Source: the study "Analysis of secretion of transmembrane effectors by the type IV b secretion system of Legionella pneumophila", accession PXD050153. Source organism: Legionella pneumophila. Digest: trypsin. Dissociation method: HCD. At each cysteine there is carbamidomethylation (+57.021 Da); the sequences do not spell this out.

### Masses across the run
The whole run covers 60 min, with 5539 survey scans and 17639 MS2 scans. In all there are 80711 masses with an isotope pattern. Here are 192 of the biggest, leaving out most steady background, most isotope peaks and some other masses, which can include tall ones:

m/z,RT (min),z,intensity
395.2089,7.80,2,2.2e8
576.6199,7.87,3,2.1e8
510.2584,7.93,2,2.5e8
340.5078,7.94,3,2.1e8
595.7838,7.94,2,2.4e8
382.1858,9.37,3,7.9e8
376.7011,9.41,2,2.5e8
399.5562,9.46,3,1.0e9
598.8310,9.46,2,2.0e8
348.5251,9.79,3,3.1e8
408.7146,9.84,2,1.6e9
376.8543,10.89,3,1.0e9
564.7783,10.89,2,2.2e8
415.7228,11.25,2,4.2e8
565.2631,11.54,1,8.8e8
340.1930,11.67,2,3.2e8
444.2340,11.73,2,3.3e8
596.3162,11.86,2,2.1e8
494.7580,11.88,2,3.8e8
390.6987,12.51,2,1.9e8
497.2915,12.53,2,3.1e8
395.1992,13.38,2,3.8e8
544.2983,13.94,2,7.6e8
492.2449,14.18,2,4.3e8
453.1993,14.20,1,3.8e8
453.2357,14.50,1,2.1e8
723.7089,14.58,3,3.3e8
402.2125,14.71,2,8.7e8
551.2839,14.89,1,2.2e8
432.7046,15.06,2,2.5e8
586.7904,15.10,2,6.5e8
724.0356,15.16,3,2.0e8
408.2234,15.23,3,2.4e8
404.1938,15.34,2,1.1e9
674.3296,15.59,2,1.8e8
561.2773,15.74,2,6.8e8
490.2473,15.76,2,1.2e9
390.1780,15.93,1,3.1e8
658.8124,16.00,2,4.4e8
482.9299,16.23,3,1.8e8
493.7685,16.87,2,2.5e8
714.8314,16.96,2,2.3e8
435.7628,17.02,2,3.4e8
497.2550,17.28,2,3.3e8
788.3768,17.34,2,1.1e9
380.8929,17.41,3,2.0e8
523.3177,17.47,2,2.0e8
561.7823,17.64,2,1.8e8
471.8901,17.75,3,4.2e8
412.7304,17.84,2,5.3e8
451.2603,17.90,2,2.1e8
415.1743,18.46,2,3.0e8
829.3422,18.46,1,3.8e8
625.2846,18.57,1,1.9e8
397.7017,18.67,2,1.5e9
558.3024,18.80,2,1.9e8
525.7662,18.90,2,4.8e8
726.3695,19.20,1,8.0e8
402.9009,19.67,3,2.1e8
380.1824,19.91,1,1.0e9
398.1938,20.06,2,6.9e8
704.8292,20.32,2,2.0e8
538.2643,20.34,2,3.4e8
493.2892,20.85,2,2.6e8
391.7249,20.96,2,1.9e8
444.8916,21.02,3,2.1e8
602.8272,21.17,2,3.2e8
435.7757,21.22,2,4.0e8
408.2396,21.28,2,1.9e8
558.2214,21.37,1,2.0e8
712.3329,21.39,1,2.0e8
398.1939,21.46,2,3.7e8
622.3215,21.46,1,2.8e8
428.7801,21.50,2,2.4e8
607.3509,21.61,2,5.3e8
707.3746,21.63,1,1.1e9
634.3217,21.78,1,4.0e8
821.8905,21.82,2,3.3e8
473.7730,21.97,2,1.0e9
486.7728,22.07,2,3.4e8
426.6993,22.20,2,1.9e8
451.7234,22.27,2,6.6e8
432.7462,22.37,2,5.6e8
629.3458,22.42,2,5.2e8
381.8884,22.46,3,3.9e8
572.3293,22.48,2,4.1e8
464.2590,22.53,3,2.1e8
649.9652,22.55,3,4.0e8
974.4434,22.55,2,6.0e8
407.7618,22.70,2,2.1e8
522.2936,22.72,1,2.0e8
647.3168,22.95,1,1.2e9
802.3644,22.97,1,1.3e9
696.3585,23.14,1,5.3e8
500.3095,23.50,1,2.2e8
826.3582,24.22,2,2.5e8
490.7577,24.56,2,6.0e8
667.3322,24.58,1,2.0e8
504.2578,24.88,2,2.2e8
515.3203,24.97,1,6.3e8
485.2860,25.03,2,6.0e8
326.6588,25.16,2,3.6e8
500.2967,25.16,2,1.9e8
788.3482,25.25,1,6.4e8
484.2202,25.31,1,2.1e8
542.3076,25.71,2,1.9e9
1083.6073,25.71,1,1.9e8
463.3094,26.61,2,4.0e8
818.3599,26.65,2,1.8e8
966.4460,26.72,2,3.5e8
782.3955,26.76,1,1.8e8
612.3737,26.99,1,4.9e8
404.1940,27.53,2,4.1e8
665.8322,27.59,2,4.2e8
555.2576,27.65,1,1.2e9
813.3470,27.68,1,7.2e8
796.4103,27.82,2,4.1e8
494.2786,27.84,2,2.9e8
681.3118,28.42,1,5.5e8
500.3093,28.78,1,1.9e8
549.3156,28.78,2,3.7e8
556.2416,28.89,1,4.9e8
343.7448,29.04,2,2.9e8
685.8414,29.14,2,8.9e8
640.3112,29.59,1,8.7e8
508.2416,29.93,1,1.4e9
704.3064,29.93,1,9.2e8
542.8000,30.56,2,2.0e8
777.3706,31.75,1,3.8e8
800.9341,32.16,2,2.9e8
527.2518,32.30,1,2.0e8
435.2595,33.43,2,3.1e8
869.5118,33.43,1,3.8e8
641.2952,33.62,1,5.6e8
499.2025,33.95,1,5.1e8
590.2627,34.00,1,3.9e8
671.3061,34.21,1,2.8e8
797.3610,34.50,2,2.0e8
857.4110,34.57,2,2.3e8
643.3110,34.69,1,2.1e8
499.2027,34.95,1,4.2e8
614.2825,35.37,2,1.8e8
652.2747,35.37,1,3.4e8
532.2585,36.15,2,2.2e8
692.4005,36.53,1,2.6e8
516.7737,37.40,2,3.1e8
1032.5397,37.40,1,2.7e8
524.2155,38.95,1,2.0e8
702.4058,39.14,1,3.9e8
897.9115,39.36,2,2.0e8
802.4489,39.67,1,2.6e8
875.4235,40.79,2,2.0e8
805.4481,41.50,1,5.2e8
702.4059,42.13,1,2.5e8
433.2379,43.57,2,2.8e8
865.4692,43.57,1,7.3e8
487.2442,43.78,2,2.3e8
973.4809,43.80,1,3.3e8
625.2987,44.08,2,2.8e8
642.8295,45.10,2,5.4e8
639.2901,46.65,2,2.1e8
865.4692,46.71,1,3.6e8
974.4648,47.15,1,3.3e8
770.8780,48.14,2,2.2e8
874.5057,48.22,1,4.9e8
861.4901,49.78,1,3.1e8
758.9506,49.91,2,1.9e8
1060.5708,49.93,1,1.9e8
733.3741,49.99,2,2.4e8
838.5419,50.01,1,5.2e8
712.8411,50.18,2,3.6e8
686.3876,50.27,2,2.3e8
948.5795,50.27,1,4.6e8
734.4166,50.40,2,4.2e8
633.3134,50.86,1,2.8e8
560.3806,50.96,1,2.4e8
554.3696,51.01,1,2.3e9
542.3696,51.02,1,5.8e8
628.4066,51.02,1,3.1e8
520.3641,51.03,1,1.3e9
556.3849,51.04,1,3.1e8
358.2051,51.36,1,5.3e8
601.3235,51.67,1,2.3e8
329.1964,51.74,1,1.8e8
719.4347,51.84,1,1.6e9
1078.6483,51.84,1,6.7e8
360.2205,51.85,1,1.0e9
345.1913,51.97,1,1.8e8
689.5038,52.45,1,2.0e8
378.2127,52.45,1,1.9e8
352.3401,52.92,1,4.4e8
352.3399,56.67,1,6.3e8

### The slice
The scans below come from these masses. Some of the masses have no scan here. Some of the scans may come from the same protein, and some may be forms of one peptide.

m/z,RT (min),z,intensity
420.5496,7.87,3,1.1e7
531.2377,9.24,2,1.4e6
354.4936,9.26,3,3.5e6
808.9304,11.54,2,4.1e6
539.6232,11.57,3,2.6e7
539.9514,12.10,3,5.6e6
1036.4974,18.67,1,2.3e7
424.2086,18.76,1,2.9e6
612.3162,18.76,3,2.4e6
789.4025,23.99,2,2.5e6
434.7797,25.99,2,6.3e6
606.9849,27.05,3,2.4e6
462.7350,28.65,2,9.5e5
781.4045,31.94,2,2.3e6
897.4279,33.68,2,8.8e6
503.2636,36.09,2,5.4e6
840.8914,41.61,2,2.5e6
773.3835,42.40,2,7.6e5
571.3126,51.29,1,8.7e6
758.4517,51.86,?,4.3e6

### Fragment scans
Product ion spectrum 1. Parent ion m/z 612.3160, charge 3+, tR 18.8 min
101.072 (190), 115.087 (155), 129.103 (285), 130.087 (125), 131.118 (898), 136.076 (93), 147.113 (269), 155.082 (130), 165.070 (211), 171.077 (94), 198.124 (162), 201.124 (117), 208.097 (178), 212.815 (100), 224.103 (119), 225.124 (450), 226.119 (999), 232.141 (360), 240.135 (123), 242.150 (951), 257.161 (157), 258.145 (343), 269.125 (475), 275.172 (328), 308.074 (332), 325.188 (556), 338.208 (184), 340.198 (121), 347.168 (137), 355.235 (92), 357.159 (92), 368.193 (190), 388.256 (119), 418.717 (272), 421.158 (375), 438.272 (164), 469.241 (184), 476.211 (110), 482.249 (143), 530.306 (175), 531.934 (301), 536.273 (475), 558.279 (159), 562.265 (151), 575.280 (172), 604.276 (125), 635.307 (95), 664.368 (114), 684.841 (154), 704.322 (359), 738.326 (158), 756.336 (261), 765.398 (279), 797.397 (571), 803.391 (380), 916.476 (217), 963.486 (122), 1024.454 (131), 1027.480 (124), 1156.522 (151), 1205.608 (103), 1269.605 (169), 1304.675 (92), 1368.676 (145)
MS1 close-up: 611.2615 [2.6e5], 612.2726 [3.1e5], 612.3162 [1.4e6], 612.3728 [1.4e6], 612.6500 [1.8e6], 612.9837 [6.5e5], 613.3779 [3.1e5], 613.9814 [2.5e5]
Peak labels: 147.113 is y1, 536.273 is y4, 664.368 is y5, 1027.480 is y8, 1156.522 is y9, 1269.605 is y10, 635.307 is y10++, 1368.676 is y11, 684.841 is y11++, 797.397 is y13++, 531.934 is y13+++, 242.150 is b2, 129.103 is y1-H2O, 130.087 is y1-NH3, 258.145 is y2-H2O, 963.486 is y8-CH4SO, 1205.608 is y10-CH4SO, 1304.675 is y11-CH4SO, 765.398 is y13-CH4SO++, 225.124 is b2-NH3, 325.188 is internal PQV, 438.272 is internal PQVI, 101.072 is immonium Q, 136.076 is immonium Y
Candidates:
  LQPQVIESM[+15.9949]EKPYEK - 0.99

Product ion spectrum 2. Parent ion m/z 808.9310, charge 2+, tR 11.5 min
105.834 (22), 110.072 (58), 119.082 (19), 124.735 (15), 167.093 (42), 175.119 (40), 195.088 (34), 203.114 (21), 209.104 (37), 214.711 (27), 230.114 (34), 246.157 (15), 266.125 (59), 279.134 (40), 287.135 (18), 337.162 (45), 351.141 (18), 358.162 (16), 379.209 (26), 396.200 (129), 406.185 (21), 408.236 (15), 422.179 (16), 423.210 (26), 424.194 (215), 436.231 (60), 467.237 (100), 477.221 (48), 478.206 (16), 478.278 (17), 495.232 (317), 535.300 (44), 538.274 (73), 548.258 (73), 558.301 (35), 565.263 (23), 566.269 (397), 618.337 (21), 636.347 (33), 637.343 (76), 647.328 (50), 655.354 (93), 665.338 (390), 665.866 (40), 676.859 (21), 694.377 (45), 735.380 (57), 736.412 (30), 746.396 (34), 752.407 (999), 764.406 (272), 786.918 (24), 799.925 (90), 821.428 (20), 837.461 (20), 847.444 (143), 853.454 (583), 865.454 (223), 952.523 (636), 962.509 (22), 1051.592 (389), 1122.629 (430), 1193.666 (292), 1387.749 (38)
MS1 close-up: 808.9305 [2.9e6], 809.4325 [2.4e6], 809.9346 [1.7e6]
Peak labels: 175.119 is y1, 246.157 is y2, 558.301 is y5, 655.354 is y6, 752.407 is y7, 853.454 is y8, 952.523 is y9, 1051.592 is y10, 1122.629 is y11, 1193.666 is y12, 665.866 is y13++, 1387.749 is y14, 694.377 is y14++, 230.114 is b2, 287.135 is b3, 424.194 is b4, 495.232 is b5, 566.269 is b6, 665.338 is b7, 764.406 is b8, 865.454 is b9, 962.509 is b10, 637.343 is y6-H2O, 735.380 is y7-NH3, 406.185 is b4-H2O, 477.221 is b5-H2O, 478.206 is b5-NH3, 548.258 is b6-H2O, 647.328 is b7-H2O, 746.396 is b8-H2O, 847.444 is b9-H2O, 396.200 is a4, 467.237 is a5, 538.274 is a6, 736.412 is a8, 837.461 is a9, 799.925 is p-H2O++, 167.093 is internal GH-CO, 195.088 is internal GH, 209.104 is internal HA, 266.125 is internal GHA, 337.162 is internal GHAA, 379.209 is internal HAAV, 110.072 is immonium H
Candidates:
  TQGHAAVVTPPPSQAR - 0.99

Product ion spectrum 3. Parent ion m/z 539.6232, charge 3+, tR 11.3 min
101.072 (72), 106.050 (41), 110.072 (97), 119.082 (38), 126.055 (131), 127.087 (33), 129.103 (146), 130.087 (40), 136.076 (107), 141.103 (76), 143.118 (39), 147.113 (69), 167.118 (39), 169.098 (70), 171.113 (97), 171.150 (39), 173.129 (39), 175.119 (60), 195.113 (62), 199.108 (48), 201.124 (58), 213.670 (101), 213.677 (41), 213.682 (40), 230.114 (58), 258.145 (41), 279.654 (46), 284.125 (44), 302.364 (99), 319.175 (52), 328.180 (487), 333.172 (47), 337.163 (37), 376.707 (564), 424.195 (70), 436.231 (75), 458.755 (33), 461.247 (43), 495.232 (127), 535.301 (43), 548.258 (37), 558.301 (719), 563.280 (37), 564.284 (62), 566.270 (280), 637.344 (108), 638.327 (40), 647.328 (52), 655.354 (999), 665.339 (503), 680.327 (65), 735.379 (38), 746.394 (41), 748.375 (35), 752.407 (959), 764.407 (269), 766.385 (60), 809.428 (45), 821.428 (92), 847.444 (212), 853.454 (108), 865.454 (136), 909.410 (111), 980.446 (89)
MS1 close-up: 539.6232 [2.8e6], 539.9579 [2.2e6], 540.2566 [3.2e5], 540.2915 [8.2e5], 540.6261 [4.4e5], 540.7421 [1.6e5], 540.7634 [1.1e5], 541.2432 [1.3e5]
Same neutral mass as scan 2, in a different charge state and at about the same time. The peaks in common include scan 2's b7, b8, b9, y1, y5, y6, y7 and y8.
Peak labels: 175.119 is y1, 461.247 is y4, 558.301 is y5, 279.654 is y5++, 655.354 is y6, 328.180 is y6++, 752.407 is y7, 376.707 is y7++, 853.454 is y8, 230.114 is b2, 424.195 is b4, 495.232 is b5, 566.270 is b6, 665.339 is b7, 333.172 is b7++, 764.407 is b8, 865.454 is b9, 637.344 is y6-H2O, 638.327 is y6-NH3, 319.175 is y6-H2O++, 735.379 is y7-NH3, 548.258 is b6-H2O, 647.328 is b7-H2O, 746.394 is b8-H2O, 847.444 is b9-H2O, 143.118 is internal AV-CO, 167.118 is internal PP-CO, 171.113 is internal AV, 173.129 is internal VT-CO, 195.113 is internal PP, 199.108 is internal TP, 201.124 is internal VT, 337.163 is internal GHAA, 101.072 is immonium Q, 110.072 is immonium H
Candidates:
  TQGHAAVVTPPPSQAR - 0.99

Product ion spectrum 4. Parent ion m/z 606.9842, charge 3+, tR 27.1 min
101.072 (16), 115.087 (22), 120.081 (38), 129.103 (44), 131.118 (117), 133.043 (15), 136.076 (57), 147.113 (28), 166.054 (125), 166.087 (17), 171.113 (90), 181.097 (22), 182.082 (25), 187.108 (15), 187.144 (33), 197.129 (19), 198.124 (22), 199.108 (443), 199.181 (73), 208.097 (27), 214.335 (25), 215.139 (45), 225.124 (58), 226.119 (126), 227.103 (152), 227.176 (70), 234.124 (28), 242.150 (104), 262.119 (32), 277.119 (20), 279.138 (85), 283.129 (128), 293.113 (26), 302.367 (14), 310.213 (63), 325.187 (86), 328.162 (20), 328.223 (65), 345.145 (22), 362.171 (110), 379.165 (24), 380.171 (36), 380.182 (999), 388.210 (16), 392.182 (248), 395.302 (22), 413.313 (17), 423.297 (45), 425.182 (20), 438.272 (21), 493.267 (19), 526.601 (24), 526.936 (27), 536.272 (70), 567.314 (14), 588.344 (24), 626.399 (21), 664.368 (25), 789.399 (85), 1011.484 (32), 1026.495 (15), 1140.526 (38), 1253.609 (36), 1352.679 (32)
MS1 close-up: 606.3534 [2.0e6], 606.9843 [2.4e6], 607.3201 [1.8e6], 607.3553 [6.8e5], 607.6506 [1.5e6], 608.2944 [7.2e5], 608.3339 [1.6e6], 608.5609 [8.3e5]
Against scan 1, this peptide measures about 16.00 Da lighter. Recurring here: scan 1's b2, y1, y4 and y5. Shifted by that mass, divided by the ion's charge: that scan's y8 to 1011.484, y9 to 1140.526, y10 to 1253.609, y11 to 1352.679, y13++ to 789.399.
Peak labels: 147.113 is y1, 536.272 is y4, 664.368 is y5, 1011.484 is y8, 1140.526 is y9, 1253.609 is y10, 1352.679 is y11, 789.399 is y13++, 526.601 is y13+++, 242.150 is b2, 129.103 is y1-H2O, 225.124 is b2-NH3, 101.072 is immonium Q, 136.076 is immonium Y, 526.936 is y13+++ M+1
Candidates:
  LQPQVIESMEKPYEK - 0.90

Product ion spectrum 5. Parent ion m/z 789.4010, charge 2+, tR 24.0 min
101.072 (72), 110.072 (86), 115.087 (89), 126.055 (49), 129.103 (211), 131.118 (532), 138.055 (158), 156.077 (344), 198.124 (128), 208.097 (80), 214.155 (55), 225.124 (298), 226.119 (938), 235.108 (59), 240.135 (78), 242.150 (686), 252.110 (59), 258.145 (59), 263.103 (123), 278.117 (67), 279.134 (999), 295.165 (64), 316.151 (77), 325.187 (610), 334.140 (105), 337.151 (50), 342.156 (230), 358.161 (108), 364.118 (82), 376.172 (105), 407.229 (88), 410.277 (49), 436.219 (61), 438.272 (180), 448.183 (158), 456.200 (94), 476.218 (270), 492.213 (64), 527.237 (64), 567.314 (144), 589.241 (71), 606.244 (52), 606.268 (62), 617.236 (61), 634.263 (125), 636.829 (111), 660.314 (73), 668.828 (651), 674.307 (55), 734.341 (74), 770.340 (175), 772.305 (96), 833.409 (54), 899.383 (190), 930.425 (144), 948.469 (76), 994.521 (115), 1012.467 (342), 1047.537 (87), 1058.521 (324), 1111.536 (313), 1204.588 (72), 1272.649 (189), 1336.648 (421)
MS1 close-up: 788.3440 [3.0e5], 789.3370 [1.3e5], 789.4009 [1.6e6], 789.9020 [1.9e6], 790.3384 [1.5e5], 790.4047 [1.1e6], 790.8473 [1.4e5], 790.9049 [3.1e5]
Against scan 1, the neutral mass is about 257.14 Da lighter. Shared peaks include that scan's b2. Shifted by that mass: scan 1's y4 to 279.134 (y2 here), y5 to 407.229 (y3 here), y8 to 770.340 (y6 here), y9 to 899.383 (y7 here), y10 to 1012.467 (y8 here).
Peak labels: 279.134 is y2, 407.229 is y3, 770.340 is y6, 899.383 is y7, 1012.467 is y8, 1111.536 is y9, 1336.648 is y11, 668.828 is y11++, 242.150 is b2, 948.469 is y8-CH4SO, 1047.537 is y9-CH4SO, 1272.649 is y11-CH4SO, 636.829 is y11-CH4SO++, 660.314 is y11-NH3++, 225.124 is b2-NH3, 214.155 is a2, 325.187 is internal PQV, 364.118 is internal ESM[+15.9949], 438.272 is internal PQVI, 492.213 is internal SM[+15.9949]EK, 567.314 is internal PQVIE, 101.072 is immonium Q
Candidates:
  LQPQVIESM[+15.9949]EKPY - 0.99

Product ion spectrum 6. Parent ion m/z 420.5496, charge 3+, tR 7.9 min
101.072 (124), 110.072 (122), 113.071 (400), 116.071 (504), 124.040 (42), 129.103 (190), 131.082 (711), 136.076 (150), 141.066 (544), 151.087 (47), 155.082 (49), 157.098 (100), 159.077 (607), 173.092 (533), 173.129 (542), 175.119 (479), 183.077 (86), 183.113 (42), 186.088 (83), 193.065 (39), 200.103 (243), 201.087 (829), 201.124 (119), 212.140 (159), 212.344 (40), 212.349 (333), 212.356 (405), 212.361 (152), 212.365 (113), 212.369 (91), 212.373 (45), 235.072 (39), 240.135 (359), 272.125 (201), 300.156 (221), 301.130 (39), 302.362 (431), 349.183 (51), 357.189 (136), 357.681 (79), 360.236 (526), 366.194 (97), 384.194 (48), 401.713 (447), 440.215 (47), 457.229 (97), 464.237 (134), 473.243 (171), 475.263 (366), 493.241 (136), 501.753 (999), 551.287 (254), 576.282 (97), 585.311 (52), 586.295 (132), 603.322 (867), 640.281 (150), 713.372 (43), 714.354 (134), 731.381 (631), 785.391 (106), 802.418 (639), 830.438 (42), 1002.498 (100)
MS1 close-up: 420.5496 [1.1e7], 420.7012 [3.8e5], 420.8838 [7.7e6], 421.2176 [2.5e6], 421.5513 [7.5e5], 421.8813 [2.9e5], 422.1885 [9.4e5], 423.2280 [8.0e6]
Peak labels: -
Candidates: not identified

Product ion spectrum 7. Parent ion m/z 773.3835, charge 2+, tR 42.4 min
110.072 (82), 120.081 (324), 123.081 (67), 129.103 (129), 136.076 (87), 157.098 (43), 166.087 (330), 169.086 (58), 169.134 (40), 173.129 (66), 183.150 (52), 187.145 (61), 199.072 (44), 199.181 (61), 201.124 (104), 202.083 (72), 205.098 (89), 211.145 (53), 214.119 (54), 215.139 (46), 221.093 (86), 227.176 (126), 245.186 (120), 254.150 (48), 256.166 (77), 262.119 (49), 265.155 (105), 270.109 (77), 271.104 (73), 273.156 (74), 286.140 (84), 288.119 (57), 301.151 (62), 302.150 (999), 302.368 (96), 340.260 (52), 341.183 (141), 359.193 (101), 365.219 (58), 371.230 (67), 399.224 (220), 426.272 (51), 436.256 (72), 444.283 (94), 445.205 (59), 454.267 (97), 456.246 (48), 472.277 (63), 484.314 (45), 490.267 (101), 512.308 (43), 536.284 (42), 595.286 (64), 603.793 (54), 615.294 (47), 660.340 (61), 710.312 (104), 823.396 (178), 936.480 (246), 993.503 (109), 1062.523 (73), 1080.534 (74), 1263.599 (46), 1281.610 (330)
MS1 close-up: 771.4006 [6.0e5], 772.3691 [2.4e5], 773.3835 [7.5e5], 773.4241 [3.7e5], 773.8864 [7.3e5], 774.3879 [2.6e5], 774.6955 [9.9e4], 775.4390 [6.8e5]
Peak labels: 166.087 is y1, 265.155 is y2, 288.119 is b3, 595.286 is b6, 710.312 is b7, 823.396 is b8, 936.480 is b9, 993.503 is b10, 1080.534 is b11, 1281.610 is b14, 199.072 is b2-H2O, 270.109 is b3-H2O, 1062.523 is b11-H2O, 603.793 is b13-H2O++, 1263.599 is b14-H2O, 202.083 is internal SGG, 214.119 is internal GGV, 301.151 is internal SGGV, 371.230 is internal LLGS, 399.224 is internal DLLG, 110.072 is immonium H, 120.081 is immonium F
Candidates:
  DTAIGHDLLGSSGGVF - 0.99

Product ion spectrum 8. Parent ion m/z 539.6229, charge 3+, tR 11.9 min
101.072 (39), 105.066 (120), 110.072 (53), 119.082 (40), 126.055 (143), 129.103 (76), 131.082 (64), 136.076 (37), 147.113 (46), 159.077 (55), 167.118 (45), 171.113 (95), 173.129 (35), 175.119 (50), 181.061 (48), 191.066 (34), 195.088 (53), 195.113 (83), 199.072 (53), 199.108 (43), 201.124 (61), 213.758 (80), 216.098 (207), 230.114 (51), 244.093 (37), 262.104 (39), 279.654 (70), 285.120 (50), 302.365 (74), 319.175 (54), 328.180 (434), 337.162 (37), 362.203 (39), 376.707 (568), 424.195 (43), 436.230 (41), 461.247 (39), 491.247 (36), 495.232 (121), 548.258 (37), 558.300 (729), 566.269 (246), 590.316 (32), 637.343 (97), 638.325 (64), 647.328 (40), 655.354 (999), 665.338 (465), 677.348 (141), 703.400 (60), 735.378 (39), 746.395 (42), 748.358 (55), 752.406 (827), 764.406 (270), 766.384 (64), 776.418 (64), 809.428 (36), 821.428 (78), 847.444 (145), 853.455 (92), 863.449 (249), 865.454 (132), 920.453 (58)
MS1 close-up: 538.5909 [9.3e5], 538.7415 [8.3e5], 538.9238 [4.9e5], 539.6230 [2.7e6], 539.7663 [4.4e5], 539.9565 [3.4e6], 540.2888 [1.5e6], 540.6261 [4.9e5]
The same neutral mass as scan 2, at another charge and at about the same time. Recurring here: that scan's b7, b8, b9, y1, y5, y6, y7 and y8.
Peak labels: 175.119 is y1, 461.247 is y4, 558.300 is y5, 279.654 is y5++, 655.354 is y6, 328.180 is y6++, 752.406 is y7, 376.707 is y7++, 853.455 is y8, 230.114 is b2, 424.195 is b4, 495.232 is b5, 566.269 is b6, 665.338 is b7, 764.406 is b8, 865.454 is b9, 637.343 is y6-H2O, 638.325 is y6-NH3, 319.175 is y6-H2O++, 735.378 is y7-NH3, 548.258 is b6-H2O, 647.328 is b7-H2O, 746.395 is b8-H2O, 847.444 is b9-H2O, 677.348 is b14-H2O++, 167.118 is internal PP-CO, 171.113 is internal AV, 173.129 is internal VT-CO, 195.088 is internal GH, 195.113 is internal PP, 199.108 is internal TP, 201.124 is internal VT, 216.098 is internal SQ, 337.162 is internal GHAA, 101.072 is immonium Q, 110.072 is immonium H
Candidates:
  TQGHAAVVTPPPSQAR - 0.99

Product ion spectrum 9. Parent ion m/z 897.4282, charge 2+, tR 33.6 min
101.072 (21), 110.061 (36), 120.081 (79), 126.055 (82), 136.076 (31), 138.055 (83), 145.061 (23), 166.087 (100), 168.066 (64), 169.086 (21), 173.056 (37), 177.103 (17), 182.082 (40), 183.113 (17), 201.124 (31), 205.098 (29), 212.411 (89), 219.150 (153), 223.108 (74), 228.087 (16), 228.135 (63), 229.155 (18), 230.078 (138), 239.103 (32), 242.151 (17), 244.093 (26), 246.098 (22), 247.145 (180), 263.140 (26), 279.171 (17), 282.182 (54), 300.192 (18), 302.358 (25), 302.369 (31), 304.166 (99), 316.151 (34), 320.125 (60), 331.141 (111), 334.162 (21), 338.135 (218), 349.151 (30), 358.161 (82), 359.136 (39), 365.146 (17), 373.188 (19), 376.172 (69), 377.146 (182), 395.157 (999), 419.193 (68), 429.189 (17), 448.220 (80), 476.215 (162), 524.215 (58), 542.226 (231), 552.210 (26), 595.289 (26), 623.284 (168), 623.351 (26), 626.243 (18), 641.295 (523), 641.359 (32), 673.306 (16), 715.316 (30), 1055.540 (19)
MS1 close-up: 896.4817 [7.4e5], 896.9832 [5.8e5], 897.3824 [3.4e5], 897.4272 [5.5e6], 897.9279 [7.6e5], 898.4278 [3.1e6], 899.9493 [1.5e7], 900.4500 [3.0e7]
Peak labels: 182.082 is y1, 239.103 is y2, 626.243 is y6, 201.124 is b2, 300.192 is b3, 1055.540 is b10, 365.146 is y4-H2O, 183.113 is b2-H2O, 282.182 is b3-H2O, 101.072 is immonium Q, 136.076 is immonium Y
Candidates:
  VTVVDQDGQLLNEGSGY - 0.75

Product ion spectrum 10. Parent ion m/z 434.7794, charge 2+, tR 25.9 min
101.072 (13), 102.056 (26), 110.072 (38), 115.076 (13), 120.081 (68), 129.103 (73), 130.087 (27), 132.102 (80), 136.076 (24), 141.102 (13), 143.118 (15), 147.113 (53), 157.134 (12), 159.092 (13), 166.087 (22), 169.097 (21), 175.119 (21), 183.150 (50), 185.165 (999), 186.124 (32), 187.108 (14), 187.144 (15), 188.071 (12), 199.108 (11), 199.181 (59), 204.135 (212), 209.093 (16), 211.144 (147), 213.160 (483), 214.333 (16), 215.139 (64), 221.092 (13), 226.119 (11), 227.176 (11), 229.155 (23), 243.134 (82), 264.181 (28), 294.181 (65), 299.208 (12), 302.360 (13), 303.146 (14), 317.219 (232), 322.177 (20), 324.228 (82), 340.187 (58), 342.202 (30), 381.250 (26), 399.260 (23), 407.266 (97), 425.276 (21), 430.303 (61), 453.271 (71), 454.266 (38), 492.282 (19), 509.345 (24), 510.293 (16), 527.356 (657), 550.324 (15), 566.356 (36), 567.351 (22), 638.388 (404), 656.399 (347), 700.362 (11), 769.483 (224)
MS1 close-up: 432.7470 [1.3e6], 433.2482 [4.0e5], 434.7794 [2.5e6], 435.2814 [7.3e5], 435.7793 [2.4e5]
Peak labels: 147.113 is y1, 204.135 is y2, 317.219 is y3, 430.303 is y4, 527.356 is y5, 264.181 is y5++, 656.399 is y6, 769.483 is y7, 213.160 is b2, 342.202 is b3, 129.103 is y1-H2O, 130.087 is y1-NH3, 186.124 is y2-H2O, 187.108 is y2-NH3, 299.208 is y3-H2O, 638.388 is y6-H2O, 185.165 is a2, 183.150 is internal PL-CO, 199.181 is internal LI-CO, 211.144 is internal PL, 215.139 is internal LE-CO, 227.176 is internal LI, 243.134 is internal LE, 322.177 is internal LEP-H2O, 324.228 is internal PLI, 340.187 is internal LEP, 381.250 is internal PLIG, 453.271 is internal LEPL, 102.056 is immonium E
Candidates:
  VLEPLIGK - 0.99

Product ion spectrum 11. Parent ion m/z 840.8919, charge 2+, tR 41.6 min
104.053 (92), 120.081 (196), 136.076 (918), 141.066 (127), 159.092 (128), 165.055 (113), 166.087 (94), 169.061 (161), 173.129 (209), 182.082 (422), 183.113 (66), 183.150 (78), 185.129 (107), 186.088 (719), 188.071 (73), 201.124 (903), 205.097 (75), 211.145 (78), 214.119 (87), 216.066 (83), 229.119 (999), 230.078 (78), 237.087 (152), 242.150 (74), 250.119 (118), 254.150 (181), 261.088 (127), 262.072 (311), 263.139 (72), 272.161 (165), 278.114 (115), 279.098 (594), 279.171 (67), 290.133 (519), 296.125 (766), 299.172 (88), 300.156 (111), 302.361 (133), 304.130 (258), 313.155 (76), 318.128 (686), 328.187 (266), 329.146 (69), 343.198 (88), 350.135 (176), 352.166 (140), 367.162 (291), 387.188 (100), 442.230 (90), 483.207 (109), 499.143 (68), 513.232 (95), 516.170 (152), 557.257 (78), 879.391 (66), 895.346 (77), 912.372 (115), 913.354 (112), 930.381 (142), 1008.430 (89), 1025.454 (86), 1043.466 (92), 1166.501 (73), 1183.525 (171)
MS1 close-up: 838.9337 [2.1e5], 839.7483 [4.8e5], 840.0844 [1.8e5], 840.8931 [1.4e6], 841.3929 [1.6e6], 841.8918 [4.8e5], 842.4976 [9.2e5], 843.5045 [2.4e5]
Peak labels: 182.082 is y1, 296.125 is y2, 367.162 is y3, 229.119 is b2, 328.187 is b3, 442.230 is b4, 557.257 is b5, 930.381 is b9, 1043.466 is b10, 278.114 is y2-H2O, 279.098 is y2-NH3, 350.135 is y3-NH3, 912.372 is b9-H2O, 913.354 is b9-NH3, 1025.454 is b10-H2O, 1183.525 is b12-H2O, 201.124 is a2, 185.129 is internal IA, 186.088 is internal AN, 214.119 is internal VN, 230.078 is internal ND, 254.150 is internal SIA-H2O, 272.161 is internal SIA, 299.172 is internal IAN, 329.146 is internal VND, 343.198 is internal ASIA, 387.188 is internal DSIA, 136.076 is immonium Y
Candidates:
  DLVNDNGDSIASIANY - 0.99

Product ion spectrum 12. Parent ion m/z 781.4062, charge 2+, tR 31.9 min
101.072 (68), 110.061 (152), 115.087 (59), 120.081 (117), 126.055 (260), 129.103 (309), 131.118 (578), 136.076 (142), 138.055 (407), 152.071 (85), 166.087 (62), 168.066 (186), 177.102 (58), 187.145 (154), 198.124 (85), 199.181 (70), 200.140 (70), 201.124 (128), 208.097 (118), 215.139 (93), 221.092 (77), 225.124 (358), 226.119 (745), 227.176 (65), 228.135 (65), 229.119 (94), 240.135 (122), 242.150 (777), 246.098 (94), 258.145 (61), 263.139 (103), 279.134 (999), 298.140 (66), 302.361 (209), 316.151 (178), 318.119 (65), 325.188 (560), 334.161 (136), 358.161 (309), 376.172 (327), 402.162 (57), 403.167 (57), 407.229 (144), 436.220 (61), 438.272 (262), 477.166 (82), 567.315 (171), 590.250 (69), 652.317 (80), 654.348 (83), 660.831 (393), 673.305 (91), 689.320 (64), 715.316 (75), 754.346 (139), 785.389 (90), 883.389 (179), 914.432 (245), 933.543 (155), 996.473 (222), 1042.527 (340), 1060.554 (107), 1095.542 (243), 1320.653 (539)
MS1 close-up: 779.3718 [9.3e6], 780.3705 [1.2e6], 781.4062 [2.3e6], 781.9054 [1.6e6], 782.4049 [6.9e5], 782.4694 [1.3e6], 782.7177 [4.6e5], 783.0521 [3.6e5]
Relative to scan 5, the neutral mass is about 15.99 Da lighter. Recurring here: scan 5's b2, y2 and y3. Shifted by that mass: that scan's y6 to 754.346, y7 to 883.389, y8 to 996.473, y9 to 1095.542, y11 to 1320.653.
Peak labels: 279.134 is y2, 407.229 is y3, 754.346 is y6, 883.389 is y7, 996.473 is y8, 1095.542 is y9, 1320.653 is y11, 660.831 is y11++, 242.150 is b2, 652.317 is y11-NH3++, 225.124 is b2-NH3, 325.188 is internal PQV, 438.272 is internal PQVI, 477.166 is internal ESME, 567.315 is internal PQVIE, 654.348 is internal PQVIES, 101.072 is immonium Q, 136.076 is immonium Y
Candidates:
  LQPQVIESMEKPY - 0.99

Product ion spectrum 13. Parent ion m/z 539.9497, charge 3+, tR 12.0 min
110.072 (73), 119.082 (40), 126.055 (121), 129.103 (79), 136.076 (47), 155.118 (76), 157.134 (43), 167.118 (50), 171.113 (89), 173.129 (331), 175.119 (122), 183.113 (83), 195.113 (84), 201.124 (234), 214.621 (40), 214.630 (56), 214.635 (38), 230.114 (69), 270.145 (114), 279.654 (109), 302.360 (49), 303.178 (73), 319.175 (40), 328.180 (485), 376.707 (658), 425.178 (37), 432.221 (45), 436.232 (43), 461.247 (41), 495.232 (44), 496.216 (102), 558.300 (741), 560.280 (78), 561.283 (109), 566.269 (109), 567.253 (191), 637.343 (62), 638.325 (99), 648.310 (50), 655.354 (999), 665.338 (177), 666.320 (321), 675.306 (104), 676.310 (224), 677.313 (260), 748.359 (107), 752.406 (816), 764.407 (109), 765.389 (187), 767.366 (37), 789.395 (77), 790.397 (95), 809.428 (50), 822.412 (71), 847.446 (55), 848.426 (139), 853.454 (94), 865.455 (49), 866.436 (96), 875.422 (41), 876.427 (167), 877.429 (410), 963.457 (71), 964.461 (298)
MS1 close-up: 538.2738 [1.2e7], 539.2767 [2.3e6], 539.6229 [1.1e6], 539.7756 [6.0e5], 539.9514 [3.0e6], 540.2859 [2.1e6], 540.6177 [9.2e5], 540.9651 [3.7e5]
Compared with scan 3, the neutral mass is about 0.98 Da heavier. The peaks in common include scan 3's y4, y5, y5++, y6, y6++, y7, y7++ and y8. Shifted by that mass: scan 3's b4 to 425.178, b5 to 496.216, b6 to 567.253, b7 to 666.320, b8 to 765.389.
Peak labels: 175.119 is y1, 461.247 is y4, 558.300 is y5, 279.654 is y5++, 655.354 is y6, 328.180 is y6++, 752.406 is y7, 376.707 is y7++, 853.454 is y8, 425.178 is b4, 496.216 is b5, 567.253 is b6, 666.320 is b7, 765.389 is b8, 866.436 is b9, 637.343 is y6-H2O, 638.325 is y6-NH3, 319.175 is y6-H2O++, 648.310 is b7-H2O, 748.359 is b8-NH3, 848.426 is b9-H2O, 167.118 is internal PP-CO, 171.113 is internal AV, 173.129 is internal VT-CO, 183.113 is internal VT-H2O, 195.113 is internal PP, 201.124 is internal VT, 110.072 is immonium H
Candidates:
  TQ[+0.9840]GHAAVVTPPPSQAR - 0.75

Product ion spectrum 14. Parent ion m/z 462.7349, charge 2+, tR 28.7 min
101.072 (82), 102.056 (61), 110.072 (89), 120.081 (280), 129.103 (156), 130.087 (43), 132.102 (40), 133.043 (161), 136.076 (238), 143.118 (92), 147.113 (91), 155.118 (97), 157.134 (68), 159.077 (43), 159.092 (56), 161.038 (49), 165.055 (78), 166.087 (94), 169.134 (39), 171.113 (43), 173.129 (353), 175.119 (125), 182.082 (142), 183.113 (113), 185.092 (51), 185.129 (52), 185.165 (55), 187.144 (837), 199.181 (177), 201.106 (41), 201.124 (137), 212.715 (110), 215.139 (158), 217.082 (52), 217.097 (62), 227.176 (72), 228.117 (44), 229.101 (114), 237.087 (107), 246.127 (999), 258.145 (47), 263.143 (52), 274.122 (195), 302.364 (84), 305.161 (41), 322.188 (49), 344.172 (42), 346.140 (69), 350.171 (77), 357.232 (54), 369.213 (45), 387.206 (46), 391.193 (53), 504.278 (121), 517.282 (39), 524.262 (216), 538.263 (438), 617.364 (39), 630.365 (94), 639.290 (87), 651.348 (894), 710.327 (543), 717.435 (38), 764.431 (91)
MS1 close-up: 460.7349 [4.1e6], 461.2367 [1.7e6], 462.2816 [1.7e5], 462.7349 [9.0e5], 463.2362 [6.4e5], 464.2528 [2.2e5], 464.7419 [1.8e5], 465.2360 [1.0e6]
Peak labels: 175.119 is y1, 524.262 is y3, 639.290 is y4, 710.327 is y5, 215.139 is b2, 344.172 is y2-NH3, 187.144 is a2, 136.076 is immonium Y, 159.092 is immonium W
Candidates:
  TLADYWR - 0.95

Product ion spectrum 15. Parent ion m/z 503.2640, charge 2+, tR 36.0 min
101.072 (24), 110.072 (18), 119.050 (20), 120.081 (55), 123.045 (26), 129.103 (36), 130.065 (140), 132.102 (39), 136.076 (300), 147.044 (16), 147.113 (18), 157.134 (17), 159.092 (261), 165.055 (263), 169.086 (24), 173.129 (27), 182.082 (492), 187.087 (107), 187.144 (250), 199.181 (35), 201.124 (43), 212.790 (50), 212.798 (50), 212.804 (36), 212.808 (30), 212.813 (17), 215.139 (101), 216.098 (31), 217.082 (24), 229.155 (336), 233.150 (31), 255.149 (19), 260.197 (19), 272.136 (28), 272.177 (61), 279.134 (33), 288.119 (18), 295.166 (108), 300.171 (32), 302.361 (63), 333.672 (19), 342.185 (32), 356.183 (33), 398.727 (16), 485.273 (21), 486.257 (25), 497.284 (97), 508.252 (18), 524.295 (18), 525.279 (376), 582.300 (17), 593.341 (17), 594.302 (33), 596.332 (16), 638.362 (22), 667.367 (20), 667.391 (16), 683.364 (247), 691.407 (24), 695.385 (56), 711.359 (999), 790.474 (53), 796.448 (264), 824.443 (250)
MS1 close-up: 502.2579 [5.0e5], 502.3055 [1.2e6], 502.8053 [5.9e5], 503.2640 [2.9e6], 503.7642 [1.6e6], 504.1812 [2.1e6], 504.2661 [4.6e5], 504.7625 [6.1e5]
Peak labels: 182.082 is y1, 295.166 is y2, 272.136 is b2, 525.279 is b5, 711.359 is b6, 356.183 is b6++, 824.443 is b7, 508.252 is b5-NH3, 497.284 is a5, 683.364 is a6, 796.448 is a7, 272.177 is internal WI-CO, 300.171 is internal WI, 136.076 is immonium Y, 159.092 is immonium W
Candidates:
  DRGPVWIY - 0.90

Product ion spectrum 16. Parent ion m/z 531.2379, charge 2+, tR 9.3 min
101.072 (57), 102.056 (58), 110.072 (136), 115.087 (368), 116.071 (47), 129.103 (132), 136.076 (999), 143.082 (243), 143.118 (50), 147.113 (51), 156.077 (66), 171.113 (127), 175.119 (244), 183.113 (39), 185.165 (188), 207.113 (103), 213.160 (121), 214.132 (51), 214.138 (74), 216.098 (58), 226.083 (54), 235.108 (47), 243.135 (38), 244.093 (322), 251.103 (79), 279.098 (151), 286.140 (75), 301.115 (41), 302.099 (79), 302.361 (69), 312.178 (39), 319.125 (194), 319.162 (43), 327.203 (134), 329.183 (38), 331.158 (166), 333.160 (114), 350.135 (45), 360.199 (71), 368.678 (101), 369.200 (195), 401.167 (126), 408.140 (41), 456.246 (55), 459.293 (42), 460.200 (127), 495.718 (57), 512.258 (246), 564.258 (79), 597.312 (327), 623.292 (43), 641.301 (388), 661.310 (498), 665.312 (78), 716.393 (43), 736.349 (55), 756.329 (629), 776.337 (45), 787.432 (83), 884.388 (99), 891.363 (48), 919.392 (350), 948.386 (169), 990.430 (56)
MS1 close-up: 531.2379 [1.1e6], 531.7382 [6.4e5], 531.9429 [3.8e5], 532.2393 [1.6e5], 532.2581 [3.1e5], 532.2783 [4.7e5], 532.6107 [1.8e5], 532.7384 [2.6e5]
Peak labels: 175.119 is y1, 360.199 is y4, 564.258 is y6, 661.310 is y7, 331.158 is y7++, 776.337 is y8, 891.363 is y9, 948.386 is y10, 171.113 is b2, 286.140 is b3, 401.167 is b4, 214.132 is y2-H2O, 597.312 is y7-CH4SO, 884.388 is y10-CH4SO, 143.118 is a2
Candidates:
  IGDDPGM[+15.9949]AGGR - 0.99
Probably mixed in: HRADGQAAAEQIQAK [z=3] - 147.113 is y1, 459.293 is y4, 665.312 is b6, 716.393 is y6, 736.349 is b7, 787.432 is y7

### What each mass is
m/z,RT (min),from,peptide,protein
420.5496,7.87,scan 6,no label,-
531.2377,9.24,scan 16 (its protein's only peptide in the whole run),IGDDPGM[+15.9949]AGGR,ravX (rests on one peptide)
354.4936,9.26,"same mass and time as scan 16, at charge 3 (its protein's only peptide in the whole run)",IGDDPGM[+15.9949]AGGR,ravX (rests on one peptide)
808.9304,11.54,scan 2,TQGHAAVVTPPPSQAR,Uncharacterized protein (A0A2S6F1F1)
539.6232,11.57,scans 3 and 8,TQGHAAVVTPPPSQAR,Uncharacterized protein (A0A2S6F1F1)
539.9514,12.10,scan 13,TQ[+0.9840]GHAAVVTPPPSQAR (uncertain),"Uncharacterized protein (A0A2S6F1F1), if the peptide is right"
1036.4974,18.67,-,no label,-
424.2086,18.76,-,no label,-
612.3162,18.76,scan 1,LQPQVIESM[+15.9949]EKPYEK,mltB
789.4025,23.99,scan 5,LQPQVIESM[+15.9949]EKPY,mltB
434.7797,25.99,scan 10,VLEPLIGK,Cytochrome c1 (A0A2S6EVF1)
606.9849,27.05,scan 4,LQPQVIESMEKPYEK,mltB
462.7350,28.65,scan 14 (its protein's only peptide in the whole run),TLADYWR,Glycosyltransferase family 9 protein (A0AAN5PE31) (rests on one peptide)
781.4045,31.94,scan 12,LQPQVIESMEKPY,mltB
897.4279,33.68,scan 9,VTVVDQDGQLLNEGSGY (uncertain),"fliF, if the peptide is right"
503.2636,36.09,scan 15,DRGPVWIY,Cytochrome c1 (A0A2S6EVF1)
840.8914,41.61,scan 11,DLVNDNGDSIASIANY,mltB
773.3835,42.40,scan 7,DTAIGHDLLGSSGGVF,fliF
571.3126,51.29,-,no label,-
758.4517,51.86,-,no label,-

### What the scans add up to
- Scans 1, 4, 5, 11 and 12: 3 peptides of Lytic murein transglycosylase B (mltB, A0A4Q5N8K2). These scans cover residues 67-81 and 215-230 of its 347 residues.
- Scans 10 and 15: 2 peptides of Cytochrome c1 (C3928_14380, A0A2S6EVF1). These scans cover residues 126-133 and 162-169 of its 248 residues.